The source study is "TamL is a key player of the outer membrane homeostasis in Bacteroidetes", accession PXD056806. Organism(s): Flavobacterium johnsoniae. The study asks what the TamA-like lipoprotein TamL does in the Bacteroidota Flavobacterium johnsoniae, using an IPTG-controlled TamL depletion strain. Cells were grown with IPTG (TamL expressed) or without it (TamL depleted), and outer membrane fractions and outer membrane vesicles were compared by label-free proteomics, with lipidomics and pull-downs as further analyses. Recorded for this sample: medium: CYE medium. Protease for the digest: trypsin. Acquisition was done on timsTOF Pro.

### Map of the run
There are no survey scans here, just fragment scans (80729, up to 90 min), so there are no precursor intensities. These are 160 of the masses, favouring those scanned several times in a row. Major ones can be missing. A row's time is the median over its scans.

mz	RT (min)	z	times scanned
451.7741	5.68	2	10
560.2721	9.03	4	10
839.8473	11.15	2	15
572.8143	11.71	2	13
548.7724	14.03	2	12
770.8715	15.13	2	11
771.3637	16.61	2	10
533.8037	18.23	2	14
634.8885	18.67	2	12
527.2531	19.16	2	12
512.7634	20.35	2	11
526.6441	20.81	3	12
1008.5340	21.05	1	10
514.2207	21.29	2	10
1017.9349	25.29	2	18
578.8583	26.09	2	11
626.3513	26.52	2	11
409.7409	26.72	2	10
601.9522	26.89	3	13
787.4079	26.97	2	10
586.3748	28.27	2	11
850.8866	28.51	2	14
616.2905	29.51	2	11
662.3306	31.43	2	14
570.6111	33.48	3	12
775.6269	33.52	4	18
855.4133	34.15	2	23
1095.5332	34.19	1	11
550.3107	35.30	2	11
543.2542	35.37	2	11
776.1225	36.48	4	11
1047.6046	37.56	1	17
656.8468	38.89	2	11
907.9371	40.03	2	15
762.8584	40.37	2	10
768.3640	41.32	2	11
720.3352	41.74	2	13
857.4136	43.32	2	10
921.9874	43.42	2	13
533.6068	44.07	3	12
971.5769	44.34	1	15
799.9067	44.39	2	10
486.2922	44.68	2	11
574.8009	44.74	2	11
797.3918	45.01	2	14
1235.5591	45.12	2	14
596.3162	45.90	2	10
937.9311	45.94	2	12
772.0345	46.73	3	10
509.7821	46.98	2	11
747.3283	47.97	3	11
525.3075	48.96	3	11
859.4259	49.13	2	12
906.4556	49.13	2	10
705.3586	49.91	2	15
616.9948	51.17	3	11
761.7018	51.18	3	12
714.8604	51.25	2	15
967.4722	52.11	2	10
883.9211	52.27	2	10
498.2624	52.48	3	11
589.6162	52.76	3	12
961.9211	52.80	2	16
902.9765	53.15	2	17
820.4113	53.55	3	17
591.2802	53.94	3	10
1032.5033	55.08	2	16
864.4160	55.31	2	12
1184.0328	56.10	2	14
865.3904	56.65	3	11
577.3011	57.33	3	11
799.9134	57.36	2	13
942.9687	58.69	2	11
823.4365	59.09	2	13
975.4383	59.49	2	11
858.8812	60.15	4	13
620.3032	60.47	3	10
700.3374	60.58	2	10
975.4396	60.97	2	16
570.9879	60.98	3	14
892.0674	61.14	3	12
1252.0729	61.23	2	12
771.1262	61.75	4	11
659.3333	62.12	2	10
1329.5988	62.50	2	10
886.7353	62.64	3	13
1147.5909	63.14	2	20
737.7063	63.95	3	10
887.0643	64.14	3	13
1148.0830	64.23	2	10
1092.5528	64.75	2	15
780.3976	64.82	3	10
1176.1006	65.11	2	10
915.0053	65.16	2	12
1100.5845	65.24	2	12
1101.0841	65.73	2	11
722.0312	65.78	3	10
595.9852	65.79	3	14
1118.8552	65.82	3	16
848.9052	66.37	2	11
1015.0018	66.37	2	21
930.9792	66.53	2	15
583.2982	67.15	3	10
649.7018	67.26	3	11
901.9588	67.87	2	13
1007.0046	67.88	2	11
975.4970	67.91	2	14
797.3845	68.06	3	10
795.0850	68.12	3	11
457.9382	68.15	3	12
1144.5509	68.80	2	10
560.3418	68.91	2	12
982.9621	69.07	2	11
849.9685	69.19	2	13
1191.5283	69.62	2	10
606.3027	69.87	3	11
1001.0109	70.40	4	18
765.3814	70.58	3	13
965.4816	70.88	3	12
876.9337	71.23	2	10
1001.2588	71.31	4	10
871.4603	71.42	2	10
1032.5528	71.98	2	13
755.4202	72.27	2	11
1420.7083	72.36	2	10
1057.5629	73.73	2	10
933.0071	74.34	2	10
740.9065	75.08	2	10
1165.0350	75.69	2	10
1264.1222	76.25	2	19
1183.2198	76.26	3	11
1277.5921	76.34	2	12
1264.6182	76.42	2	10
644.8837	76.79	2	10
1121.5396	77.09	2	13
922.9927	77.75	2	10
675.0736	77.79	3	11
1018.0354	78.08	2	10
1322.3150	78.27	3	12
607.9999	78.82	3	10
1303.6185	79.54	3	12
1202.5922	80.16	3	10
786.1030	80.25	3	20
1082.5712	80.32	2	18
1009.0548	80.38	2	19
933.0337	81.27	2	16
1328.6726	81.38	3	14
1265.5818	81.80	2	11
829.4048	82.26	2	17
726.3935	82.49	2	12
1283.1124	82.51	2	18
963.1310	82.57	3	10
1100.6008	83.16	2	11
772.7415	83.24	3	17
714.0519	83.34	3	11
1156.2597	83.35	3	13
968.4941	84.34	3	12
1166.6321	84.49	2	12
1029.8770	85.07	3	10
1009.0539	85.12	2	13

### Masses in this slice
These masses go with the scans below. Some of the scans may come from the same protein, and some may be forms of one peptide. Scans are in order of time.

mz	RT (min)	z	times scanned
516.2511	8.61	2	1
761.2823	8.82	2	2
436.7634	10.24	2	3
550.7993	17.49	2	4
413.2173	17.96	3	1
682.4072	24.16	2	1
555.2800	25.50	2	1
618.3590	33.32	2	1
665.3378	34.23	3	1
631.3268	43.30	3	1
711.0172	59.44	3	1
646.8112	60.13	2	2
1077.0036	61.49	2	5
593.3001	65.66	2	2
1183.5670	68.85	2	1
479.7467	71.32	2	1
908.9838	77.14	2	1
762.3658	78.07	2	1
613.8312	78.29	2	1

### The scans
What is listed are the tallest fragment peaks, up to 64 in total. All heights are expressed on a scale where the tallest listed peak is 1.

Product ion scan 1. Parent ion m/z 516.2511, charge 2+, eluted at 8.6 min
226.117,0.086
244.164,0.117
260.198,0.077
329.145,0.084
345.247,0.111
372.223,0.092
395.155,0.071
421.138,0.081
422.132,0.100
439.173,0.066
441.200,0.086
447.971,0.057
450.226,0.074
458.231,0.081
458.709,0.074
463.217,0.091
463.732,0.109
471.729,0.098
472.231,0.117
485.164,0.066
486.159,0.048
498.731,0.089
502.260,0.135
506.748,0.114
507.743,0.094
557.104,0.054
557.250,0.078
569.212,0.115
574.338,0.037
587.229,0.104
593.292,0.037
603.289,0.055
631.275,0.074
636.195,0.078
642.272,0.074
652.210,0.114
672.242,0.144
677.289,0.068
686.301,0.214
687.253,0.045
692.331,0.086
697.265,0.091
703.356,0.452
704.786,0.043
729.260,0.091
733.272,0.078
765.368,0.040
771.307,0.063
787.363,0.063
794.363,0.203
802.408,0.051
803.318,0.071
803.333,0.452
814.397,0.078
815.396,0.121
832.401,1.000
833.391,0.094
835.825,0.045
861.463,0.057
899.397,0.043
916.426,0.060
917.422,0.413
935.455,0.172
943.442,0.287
Annotation: y7 at 832.401; y6 at 703.356; y8-H2O²⁺+i at 472.231; y3 at 345.247; y8-H2O²⁺ at 471.729; prec-NH3²⁺ at 507.743; b3 at 329.145; y7-H2O at 814.397; b6 at 687.253
Candidate sequences:
1) AQEENDVVK	fairly high, 85%
From: L-rhamnose isomerase / sugar isomerase (SAMN05444388_11284, A0A1M5TXK0)

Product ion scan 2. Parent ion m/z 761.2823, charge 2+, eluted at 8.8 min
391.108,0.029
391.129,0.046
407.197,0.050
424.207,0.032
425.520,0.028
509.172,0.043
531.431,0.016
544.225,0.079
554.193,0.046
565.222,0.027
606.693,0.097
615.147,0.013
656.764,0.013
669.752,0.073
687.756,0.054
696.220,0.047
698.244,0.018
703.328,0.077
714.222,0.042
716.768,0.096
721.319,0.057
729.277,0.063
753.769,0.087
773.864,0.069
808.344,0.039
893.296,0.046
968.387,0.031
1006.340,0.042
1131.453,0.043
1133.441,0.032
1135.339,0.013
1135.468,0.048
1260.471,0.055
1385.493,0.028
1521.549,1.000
Annotation: b9²⁺ at 606.693; y5 at 721.319; y9 at 1260.471; y10²⁺ at 687.756; y3-NH3 at 407.197; b5-H2O at 696.220; b3 at 391.129; b4 at 554.193; y8 at 1131.453; b5 at 714.222; y6 at 808.344; y7 at 968.387
Candidate sequences:
1) M[Oxidation]NEYC[Carbamidomethyl]SHC[Carbamidomethyl]NYK	high, 99%
From: DUF983 domain-containing protein (SAMN05444388_101178, A0A1M6RKD0)

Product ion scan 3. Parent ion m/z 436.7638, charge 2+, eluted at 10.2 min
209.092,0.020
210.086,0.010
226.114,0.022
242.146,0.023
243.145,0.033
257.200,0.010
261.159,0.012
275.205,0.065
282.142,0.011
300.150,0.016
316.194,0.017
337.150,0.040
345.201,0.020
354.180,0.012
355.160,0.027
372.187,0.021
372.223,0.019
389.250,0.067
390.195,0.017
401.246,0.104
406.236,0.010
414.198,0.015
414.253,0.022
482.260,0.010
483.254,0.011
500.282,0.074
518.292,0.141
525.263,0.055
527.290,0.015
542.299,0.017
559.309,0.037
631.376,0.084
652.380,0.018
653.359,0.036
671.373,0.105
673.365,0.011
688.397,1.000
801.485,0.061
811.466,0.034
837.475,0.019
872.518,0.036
Annotation: y6 at 688.397; y4 at 518.292; y6-NH3 at 671.373; y7²⁺ at 401.246; y5 at 631.376; y4-H2O at 500.282; y3 at 389.250; y2 at 275.205; y7 at 801.485; prec at 872.518; int(NK) at 243.145; b3 at 242.146; int(ENK) at 372.187; y3-NH3 at 372.223; y5²⁺ at 316.194; int(GLEN) at 414.198
Candidate sequences:
1) ALGLENKK	high, 99%
From: Large ribosomal subunit protein uL4 (rplD, A5FMY0)

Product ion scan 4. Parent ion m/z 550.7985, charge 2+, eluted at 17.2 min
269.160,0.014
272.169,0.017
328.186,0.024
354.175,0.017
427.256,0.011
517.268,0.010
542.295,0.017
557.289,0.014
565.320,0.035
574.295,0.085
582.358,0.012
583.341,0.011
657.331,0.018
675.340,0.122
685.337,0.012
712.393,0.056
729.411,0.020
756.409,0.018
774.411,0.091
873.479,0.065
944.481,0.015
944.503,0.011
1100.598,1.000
Annotation: prec at 1100.598; y6-NH3 at 712.393; y5-NH3 at 565.320; y6 at 729.411; b5-H2O at 354.175; y2 at 272.169; prec-NH3²⁺ at 542.295; y5 at 582.358
Candidate sequences:
1) GGGTVFGPRPR	fairly high, 90%
From: Large ribosomal subunit protein uL4 (rplD, A5FMY0)
Likely interfering peptide: EVVVTGSSAPR/2 at m/z 551.29, with b3 at 328.186; b4 at 427.256; y6 at 574.295; y7 at 675.340; y8 at 774.411; y9 at 873.479

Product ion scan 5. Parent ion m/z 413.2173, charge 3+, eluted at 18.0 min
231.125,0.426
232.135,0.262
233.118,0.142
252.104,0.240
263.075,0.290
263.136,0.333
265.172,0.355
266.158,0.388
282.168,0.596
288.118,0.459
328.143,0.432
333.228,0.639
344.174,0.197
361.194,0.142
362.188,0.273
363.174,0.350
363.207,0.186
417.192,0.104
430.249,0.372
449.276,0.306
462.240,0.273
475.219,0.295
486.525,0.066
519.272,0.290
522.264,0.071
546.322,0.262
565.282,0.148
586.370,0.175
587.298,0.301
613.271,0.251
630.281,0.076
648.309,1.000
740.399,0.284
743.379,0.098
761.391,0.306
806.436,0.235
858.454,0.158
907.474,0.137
Annotation: y5 at 648.309; int(EGT) at 288.118; b2 at 266.158; b3-NH3 at 363.174; y6 at 761.391; y4 at 519.272; b3-H2O at 362.188; y3 at 462.240; y2-NH3 at 344.174; y7 at 858.454; y2 at 361.194; y6-H2O at 743.379
Candidate sequences:
1) KHNPIEGTWR	high, 99%
From: Hypothetical lipoprotein (Fjoh_4891, A5FA84)

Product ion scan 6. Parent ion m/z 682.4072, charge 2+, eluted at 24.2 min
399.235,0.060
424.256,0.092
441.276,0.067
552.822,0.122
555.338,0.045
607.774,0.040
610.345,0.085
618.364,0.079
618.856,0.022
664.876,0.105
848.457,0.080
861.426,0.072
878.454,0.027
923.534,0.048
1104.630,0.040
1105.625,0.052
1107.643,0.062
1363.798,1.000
Annotation: b10²⁺ at 552.822; b4-NH3 at 424.256; y11²⁺ at 618.364; b4 at 441.276; y10 at 1107.643; b10+i at 1105.625; y8 at 923.534; b10 at 1104.630
Candidate sequences:
1) KQAIAHNIEVIK	fairly high, 90%
From: L-rhamnose isomerase / sugar isomerase (SAMN05444388_11284, A0A1M5TXK0)

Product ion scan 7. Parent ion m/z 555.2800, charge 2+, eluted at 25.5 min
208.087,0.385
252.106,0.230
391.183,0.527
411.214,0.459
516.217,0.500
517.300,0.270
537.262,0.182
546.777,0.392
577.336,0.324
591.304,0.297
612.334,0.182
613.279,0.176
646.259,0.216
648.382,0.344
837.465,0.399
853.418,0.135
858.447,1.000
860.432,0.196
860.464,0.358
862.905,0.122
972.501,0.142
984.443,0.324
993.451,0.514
Annotation: y7 at 858.447; b2 at 252.106; y8 at 972.501
Candidate sequences:
1) HNPIEGTWR	fairly high, 90%
From: Hypothetical lipoprotein (Fjoh_4891, A5FA84)

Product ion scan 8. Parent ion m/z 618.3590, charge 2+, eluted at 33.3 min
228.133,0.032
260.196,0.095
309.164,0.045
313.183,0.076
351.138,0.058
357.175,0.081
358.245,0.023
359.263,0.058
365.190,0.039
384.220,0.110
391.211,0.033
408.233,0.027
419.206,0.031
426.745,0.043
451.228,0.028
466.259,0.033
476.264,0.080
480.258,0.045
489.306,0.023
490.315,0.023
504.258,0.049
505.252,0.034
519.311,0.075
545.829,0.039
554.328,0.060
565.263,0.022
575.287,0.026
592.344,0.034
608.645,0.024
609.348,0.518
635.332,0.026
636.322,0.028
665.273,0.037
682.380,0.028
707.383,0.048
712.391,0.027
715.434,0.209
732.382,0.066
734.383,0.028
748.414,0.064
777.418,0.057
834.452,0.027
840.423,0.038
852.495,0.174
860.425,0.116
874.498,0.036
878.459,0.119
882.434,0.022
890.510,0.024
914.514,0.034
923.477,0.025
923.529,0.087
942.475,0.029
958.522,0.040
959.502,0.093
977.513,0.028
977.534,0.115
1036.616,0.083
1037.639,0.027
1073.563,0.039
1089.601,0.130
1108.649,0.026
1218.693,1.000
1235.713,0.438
Against scan 6, the neutral mass is about 128.10 Da lighter. The peaks in common include that scan's y8. Moved by the same mass, divided by the ion's charge: scan 6's b4 to 313.183 (b3 here), y11²⁺ to 554.328 (y10²⁺ here).
Annotation: prec-H2O²⁺ at 609.348; prec at 1235.713; y6 at 715.434; y7 at 852.495; b10 at 1089.601; b8-NH3 at 860.425; b4 at 384.220; y2 at 260.196; b9-NH3 at 959.502; y8 at 923.529; y9 at 1036.616; int(NIE) at 357.175; b3 at 313.183; b7 at 748.414; y10²⁺ at 554.328; y3 at 359.263; b5-NH3 at 504.258; b6-H2O²⁺ at 309.164; b9-NH3²⁺ at 480.258; y7²⁺ at 426.745; b9-H2O at 958.522; int(HNI) at 365.190; int(NI) at 228.133; b6 at 635.332
Candidate sequences:
1) QAIAHNIEVIK	high, 99%
From: L-rhamnose isomerase / sugar isomerase (SAMN05444388_11284, A0A1M5TXK0)

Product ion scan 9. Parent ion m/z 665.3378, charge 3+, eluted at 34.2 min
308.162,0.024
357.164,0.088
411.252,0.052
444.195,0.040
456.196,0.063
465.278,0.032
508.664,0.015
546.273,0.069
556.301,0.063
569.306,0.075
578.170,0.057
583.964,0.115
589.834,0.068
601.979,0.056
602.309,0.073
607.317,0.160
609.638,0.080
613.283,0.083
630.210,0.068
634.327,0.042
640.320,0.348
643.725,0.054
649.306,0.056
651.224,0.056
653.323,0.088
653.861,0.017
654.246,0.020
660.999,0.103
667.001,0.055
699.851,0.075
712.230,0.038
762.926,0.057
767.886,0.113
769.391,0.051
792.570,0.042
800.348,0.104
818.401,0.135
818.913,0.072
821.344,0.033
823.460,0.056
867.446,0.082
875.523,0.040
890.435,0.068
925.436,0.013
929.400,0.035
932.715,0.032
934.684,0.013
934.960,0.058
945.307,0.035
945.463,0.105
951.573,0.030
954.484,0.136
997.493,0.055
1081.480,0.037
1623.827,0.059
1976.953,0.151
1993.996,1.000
Annotation: y5 at 640.320; y13²⁺ at 818.401; y12²⁺ at 767.886; y16-NH3²⁺ at 945.463; y6 at 800.348; y7-H2O²⁺ at 456.196; b8 at 823.460; prec²⁺ at 997.493; y3 at 444.195; y7 at 929.400; int(LTHI) at 465.278; b9 at 951.573
Candidate sequences:
1) SSALTHILKNEC[Carbamidomethyl]PVC[Carbamidomethyl]HK	high, 99%
From: DUF983 domain-containing protein (SAMN05444388_101178, A0A1M6RKD0)

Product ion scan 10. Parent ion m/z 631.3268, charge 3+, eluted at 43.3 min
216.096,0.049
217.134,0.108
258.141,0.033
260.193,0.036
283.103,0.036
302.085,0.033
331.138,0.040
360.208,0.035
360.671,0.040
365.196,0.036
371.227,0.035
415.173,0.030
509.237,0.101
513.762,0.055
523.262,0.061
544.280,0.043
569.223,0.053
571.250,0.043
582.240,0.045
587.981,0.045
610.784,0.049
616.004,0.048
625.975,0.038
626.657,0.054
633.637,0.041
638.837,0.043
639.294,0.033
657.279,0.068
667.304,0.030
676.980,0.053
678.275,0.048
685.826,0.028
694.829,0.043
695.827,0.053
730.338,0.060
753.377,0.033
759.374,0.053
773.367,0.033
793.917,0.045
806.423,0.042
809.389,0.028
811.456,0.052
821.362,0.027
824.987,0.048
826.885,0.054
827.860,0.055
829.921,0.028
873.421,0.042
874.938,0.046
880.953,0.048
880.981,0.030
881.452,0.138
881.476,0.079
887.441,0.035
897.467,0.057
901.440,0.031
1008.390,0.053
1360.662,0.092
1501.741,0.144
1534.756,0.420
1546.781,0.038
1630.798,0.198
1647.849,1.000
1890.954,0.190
Annotation: y15 at 1647.849; y14 at 1534.756; y15-NH3 at 1630.798; a2 at 217.134; y8 at 897.467; y9²⁺ at 513.762; y14-NH3²⁺ at 759.374; y11²⁺ at 638.837; b16²⁺ at 873.421; y2 at 260.193; int(IIGS) at 371.227; b7 at 753.377; y16²⁺ at 880.981
Candidate sequences:
1) MIIGSNHIESHNEGLLK	high, 98%
From: L-rhamnose isomerase / sugar isomerase (SAMN05444388_11284, A0A1M5TXK0)

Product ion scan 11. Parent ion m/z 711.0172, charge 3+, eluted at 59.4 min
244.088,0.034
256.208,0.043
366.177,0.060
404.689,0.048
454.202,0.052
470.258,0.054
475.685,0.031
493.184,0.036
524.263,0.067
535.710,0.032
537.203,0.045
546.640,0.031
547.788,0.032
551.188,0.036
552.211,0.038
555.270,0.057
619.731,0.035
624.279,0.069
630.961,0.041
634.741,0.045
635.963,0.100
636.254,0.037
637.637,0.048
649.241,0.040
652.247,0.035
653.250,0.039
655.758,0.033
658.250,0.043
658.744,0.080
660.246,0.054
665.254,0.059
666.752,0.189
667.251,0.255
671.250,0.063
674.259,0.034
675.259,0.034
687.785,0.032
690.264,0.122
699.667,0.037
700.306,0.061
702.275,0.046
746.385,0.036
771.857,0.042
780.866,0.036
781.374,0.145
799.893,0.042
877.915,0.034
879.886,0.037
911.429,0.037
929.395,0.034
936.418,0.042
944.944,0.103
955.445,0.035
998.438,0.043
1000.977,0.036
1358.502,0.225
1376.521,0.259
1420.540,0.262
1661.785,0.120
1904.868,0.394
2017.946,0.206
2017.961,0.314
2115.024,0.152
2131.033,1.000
Annotation: prec at 2131.033; y16 at 1904.868; y17 at 2017.946; y14 at 1661.785; b4 at 470.258; y13-H2O²⁺ at 771.857; y8 at 911.429; y17-NH3²⁺ at 1000.977; y13²⁺ at 780.866; b16-H2O²⁺ at 955.445
Candidate sequences:
1) IINETHFAFFNHDLNNGK	fairly high, 90%
From: Hypothetical lipoprotein (Fjoh_4891, A5FA84)

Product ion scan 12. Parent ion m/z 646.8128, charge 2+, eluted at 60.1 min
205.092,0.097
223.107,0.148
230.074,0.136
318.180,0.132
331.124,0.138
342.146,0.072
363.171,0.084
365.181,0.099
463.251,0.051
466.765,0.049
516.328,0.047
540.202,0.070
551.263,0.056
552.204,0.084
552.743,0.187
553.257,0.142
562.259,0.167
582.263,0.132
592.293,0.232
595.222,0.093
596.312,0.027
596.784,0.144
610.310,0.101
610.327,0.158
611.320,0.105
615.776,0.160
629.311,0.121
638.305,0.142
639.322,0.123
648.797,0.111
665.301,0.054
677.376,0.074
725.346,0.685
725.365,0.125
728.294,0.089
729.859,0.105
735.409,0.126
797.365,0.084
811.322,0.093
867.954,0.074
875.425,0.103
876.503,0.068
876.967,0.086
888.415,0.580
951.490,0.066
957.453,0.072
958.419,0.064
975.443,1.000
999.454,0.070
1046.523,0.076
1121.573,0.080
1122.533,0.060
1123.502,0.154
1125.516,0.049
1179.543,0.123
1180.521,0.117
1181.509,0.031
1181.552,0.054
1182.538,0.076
Annotation: y8 at 975.443; y6 at 725.346; y7 at 888.415; y9-H2O²⁺ at 552.743; y5 at 610.327; prec-NH3²⁺ at 638.305; b3 at 318.180; y10 at 1179.543; y6²⁺ at 363.171; y8-NH3 at 958.419; y9 at 1122.533; b6-H2O at 665.301; y4 at 463.251
Candidate sequences:
1) LGFSYDFNTTK	high, 99%
From: Type IX secretion system membrane protein PorP/SprF (Fjoh_4749, A5FAM8)

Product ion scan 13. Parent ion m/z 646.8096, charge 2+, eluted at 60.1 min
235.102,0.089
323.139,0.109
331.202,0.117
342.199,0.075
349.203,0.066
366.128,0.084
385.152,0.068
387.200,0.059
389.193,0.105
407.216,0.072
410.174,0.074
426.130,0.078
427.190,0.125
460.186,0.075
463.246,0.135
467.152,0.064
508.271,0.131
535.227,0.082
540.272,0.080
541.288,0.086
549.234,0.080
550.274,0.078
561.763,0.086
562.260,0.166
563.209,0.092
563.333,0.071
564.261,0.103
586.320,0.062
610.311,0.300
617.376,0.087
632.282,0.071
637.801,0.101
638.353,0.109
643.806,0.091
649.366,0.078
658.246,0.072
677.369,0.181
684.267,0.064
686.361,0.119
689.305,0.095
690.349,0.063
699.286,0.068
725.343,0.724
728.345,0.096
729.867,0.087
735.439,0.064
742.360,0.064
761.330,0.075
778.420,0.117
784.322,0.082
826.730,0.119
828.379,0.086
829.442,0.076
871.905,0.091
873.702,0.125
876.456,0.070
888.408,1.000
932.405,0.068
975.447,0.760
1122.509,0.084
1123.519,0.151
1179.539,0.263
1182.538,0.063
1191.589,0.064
Same precursor as scan 12 and at about the same time. The peaks in common include that scan's y4, y6, y7, y8, y9 and y10.
Annotation: y7 at 888.408; y8 at 975.447; y6 at 725.343; y5 at 610.311; y10 at 1179.539; y4 at 463.246; y3-H2O at 331.202; prec-H2O²⁺ at 637.801; y9²⁺ at 561.763; int(SYD) at 366.128; y9 at 1122.509; b5-H2O at 550.274; y3 at 349.203; b4-H2O at 387.200
Candidate sequences:
1) LGFSYDFNTTK	high, 99%
From: Type IX secretion system membrane protein PorP/SprF (Fjoh_4749, A5FAM8)

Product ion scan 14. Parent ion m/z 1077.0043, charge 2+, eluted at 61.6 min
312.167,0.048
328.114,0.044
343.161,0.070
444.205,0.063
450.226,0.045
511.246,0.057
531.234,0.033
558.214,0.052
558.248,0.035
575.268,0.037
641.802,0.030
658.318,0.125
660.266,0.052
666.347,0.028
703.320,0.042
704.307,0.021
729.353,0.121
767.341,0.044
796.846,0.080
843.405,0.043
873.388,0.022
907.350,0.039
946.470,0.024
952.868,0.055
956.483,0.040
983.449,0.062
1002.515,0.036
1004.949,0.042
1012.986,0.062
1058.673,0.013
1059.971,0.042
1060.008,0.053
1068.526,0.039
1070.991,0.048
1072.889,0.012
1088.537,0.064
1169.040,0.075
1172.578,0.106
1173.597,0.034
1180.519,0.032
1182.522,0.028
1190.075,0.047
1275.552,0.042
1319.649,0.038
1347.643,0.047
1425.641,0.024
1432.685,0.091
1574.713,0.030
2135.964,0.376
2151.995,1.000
Annotation: y5 at 658.318; y6 at 729.353; y12 at 1432.685; b3 at 343.161; b4 at 444.205; y7 at 843.405; y8 at 956.483; b5 at 558.248
Candidate sequences:
1) ENVTNYNFSQLNANYAYK	fairly high, 90%
From: Type IX secretion system membrane protein PorP/SprF (Fjoh_4749, A5FAM8)

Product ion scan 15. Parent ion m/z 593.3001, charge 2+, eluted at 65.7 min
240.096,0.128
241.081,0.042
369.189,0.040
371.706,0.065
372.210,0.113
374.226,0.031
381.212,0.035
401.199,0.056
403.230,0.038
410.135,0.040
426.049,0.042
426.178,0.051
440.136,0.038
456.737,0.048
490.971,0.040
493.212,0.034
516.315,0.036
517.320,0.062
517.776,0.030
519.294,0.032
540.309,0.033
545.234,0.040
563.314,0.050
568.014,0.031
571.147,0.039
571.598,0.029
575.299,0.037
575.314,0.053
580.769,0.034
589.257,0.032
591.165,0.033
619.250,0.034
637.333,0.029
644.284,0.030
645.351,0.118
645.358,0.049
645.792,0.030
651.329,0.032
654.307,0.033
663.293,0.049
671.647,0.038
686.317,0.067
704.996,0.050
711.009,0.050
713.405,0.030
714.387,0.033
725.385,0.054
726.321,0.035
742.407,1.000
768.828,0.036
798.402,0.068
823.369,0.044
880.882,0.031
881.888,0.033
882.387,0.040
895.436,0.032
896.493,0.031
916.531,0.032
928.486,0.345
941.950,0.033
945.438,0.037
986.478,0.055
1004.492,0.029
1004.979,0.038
Annotation: y6 at 742.407; y7 at 928.486; b2-H2O at 240.096; y6²⁺ at 371.706; y6-NH3 at 725.385; b3-H2O at 426.178; y5 at 645.358; b2-NH3 at 241.081; y3 at 403.230; y4 at 516.315
Candidate sequences:
1) EQWPELDLR	high, 99%
From: Type IX secretion system membrane protein PorP/SprF (Fjoh_4749, A5FAM8)

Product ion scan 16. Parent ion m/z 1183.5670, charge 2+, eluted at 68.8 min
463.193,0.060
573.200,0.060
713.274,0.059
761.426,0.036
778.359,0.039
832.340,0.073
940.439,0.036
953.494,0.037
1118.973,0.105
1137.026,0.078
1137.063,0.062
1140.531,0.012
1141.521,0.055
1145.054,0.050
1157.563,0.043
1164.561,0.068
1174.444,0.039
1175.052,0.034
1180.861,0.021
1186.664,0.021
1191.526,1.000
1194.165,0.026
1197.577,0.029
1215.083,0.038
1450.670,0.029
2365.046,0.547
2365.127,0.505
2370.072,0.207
Annotation: none
Candidate sequences: unidentified

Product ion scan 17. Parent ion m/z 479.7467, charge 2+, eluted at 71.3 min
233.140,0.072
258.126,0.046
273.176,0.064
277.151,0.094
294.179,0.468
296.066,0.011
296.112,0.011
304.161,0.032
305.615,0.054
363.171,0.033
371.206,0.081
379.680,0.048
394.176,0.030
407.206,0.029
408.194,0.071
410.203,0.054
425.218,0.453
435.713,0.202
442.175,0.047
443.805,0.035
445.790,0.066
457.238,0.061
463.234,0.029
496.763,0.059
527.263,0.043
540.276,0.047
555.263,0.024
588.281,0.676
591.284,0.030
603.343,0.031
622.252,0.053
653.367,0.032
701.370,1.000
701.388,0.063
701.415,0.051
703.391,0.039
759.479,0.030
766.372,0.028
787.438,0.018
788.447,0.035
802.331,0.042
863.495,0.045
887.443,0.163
Annotation: y5 at 701.370; y4 at 588.281; y2 at 294.179; y3 at 425.218; y6-NH3²⁺ at 435.713; y6 at 887.443; y2-NH3 at 277.151; b3 at 371.206; y3-NH3 at 408.194; int(YMF) at 442.175; b2 at 258.126; y3-H2O at 407.206; int(WIY) at 463.234; int(IYMF) at 555.263
Candidate sequences:
1) AWIYMFK	high, 99%
From: DUF983 domain-containing protein (SAMN05444388_101178, A0A1M6RKD0)

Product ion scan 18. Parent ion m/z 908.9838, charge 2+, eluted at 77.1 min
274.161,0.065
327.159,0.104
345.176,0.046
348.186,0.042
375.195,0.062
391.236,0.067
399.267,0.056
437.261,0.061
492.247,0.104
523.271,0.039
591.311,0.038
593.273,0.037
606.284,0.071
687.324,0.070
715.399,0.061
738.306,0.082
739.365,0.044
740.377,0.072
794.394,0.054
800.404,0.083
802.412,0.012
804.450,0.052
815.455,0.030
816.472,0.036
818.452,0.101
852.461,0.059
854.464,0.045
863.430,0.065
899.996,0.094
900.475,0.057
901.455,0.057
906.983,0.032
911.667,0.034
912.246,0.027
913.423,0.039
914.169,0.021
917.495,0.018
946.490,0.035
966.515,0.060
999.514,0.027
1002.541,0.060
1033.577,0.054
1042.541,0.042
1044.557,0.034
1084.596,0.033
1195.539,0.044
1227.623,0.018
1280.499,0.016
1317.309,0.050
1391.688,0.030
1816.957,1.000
Annotation: prec at 1816.957; b7 at 818.452; prec-H2O²⁺ at 899.996; y3 at 391.236; y7 at 852.461; prec-NH3²⁺ at 900.475; y6 at 739.365; b3 at 348.186; b5 at 591.311; y8 at 999.514
Candidate sequences:
1) VFTDKNIFLNFSFPK	fairly high, 90%
From: DUF983 domain-containing protein (SAMN05444388_101178, A0A1M6RKD0)

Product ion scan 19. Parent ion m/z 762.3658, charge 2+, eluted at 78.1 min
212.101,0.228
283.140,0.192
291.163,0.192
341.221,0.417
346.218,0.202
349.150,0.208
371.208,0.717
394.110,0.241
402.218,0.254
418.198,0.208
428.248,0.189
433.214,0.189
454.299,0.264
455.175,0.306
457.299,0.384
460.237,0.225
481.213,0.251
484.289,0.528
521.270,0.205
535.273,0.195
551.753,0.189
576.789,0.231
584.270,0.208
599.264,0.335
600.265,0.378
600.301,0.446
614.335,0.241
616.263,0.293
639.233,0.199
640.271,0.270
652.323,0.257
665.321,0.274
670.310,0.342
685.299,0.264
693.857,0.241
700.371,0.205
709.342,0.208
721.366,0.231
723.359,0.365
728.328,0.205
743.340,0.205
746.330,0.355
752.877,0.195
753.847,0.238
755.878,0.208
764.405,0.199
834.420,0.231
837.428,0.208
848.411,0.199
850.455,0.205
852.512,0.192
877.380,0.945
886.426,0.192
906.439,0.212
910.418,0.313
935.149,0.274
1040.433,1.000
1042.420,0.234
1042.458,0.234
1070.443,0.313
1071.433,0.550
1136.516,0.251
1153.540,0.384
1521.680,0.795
Annotation: y8 at 1040.433; y7 at 877.380; b3 at 371.208; b4 at 484.289; y9 at 1153.540; y6 at 746.330; y10²⁺ at 670.310; y5 at 599.264; y9-NH3 at 1136.516; prec-NH3²⁺ at 753.847; y6-H2O at 728.328
Candidate sequences:
1) LAWIYMFKDYSS	high, 99%
From: DUF983 domain-containing protein (SAMN05444388_101178, A0A1M6RKD0)

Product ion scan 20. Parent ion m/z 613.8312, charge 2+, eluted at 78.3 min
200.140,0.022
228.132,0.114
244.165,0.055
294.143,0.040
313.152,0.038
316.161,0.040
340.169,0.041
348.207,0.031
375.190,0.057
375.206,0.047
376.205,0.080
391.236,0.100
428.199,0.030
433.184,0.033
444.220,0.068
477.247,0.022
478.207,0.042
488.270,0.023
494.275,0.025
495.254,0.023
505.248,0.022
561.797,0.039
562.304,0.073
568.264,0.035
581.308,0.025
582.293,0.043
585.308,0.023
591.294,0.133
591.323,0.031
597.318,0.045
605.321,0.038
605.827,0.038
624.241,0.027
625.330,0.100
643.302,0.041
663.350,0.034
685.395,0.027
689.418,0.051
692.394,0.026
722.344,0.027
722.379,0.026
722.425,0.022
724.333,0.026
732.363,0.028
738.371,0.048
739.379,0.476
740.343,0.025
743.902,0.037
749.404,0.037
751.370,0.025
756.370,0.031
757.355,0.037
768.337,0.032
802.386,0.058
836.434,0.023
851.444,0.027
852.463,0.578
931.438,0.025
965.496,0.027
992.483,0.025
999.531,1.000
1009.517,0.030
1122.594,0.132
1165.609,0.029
Compared with scan 18, this peptide measures about 590.31 Da lighter. The peaks in common include that scan's y3, y6, y7 and y8.
Annotation: y8 at 999.531; y7 at 852.463; y6 at 739.379; b2 at 228.132; y3 at 391.236; y5 at 625.330; y2 at 244.165; b3 at 375.206; prec-NH3²⁺ at 605.321; prec-NH3²⁺+i at 605.827; b6 at 749.404; b6-NH3 at 732.363; y6-NH3 at 722.344; b8-H2O at 965.496; b5-NH3 at 585.308; b7 at 836.434; a2 at 200.140
Candidate sequences:
1) NIFLNFSFPK	high, 99%
From: DUF983 domain-containing protein (SAMN05444388_101178, A0A1M6RKD0)

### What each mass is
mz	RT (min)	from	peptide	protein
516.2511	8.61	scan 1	AQEENDVVK	L-rhamnose isomerase / sugar isomerase (A0A1M5TXK0)
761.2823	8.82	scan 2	M[Oxidation]NEYC[Carbamidomethyl]SHC[Carbamidomethyl]NYK	DUF983 domain-containing protein (A0A1M6RKD0)
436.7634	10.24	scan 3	ALGLENKK	rplD
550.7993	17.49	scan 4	GGGTVFGPRPR	rplD
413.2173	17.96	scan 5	KHNPIEGTWR	Hypothetical lipoprotein (A5FA84)
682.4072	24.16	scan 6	KQAIAHNIEVIK	L-rhamnose isomerase / sugar isomerase (A0A1M5TXK0)
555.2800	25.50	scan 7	HNPIEGTWR	Hypothetical lipoprotein (A5FA84)
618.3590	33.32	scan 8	QAIAHNIEVIK	L-rhamnose isomerase / sugar isomerase (A0A1M5TXK0)
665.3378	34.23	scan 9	SSALTHILKNEC[Carbamidomethyl]PVC[Carbamidomethyl]HK	DUF983 domain-containing protein (A0A1M6RKD0)
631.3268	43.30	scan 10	MIIGSNHIESHNEGLLK	L-rhamnose isomerase / sugar isomerase (A0A1M5TXK0)
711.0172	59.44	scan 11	IINETHFAFFNHDLNNGK	Hypothetical lipoprotein (A5FA84)
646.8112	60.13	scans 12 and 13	LGFSYDFNTTK	Type IX secretion system membrane protein PorP/SprF (A5FAM8)
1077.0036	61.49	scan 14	ENVTNYNFSQLNANYAYK	Type IX secretion system membrane protein PorP/SprF (A5FAM8)
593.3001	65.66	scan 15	EQWPELDLR	Type IX secretion system membrane protein PorP/SprF (A5FAM8)
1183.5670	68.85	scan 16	not assigned	-
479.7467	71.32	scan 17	AWIYMFK	DUF983 domain-containing protein (A0A1M6RKD0)
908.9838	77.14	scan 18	VFTDKNIFLNFSFPK	DUF983 domain-containing protein (A0A1M6RKD0)
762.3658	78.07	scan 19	LAWIYMFKDYSS	DUF983 domain-containing protein (A0A1M6RKD0)
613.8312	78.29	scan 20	NIFLNFSFPK	DUF983 domain-containing protein (A0A1M6RKD0)

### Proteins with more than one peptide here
- Scans 1, 6, 8 and 10: 4 peptides of L-rhamnose isomerase / sugar isomerase (SAMN05444388_11284, A0A1M5TXK0). These scans cover residues 1-17, 149-160 and 360-368 of its 424 residues.
- Scans 2, 9, 17, 18, 19 and 20: 6 peptides of DUF983 domain-containing protein (SAMN05444388_101178, A0A1M6RKD0). These scans cover residues 2-18, 21-46 and 109-120 of its 120 residues.
- Scans 3 and 4: 2 peptides of Large ribosomal subunit protein uL4 (rplD, A5FMY0). These scans cover residues 85-95 and 145-152 of its 209 residues.
- Scans 5, 7 and 11: 3 peptides of Hypothetical lipoprotein (Fjoh_4891, A5FA84). These scans cover residues 22-31 and 56-73 of its 147 residues.
- Scans 12, 13, 14 and 15: 3 peptides of Type IX secretion system membrane protein PorP/SprF (Fjoh_4749, A5FAM8). These scans cover residues 54-62, 90-107 and 292-302 of its 333 residues.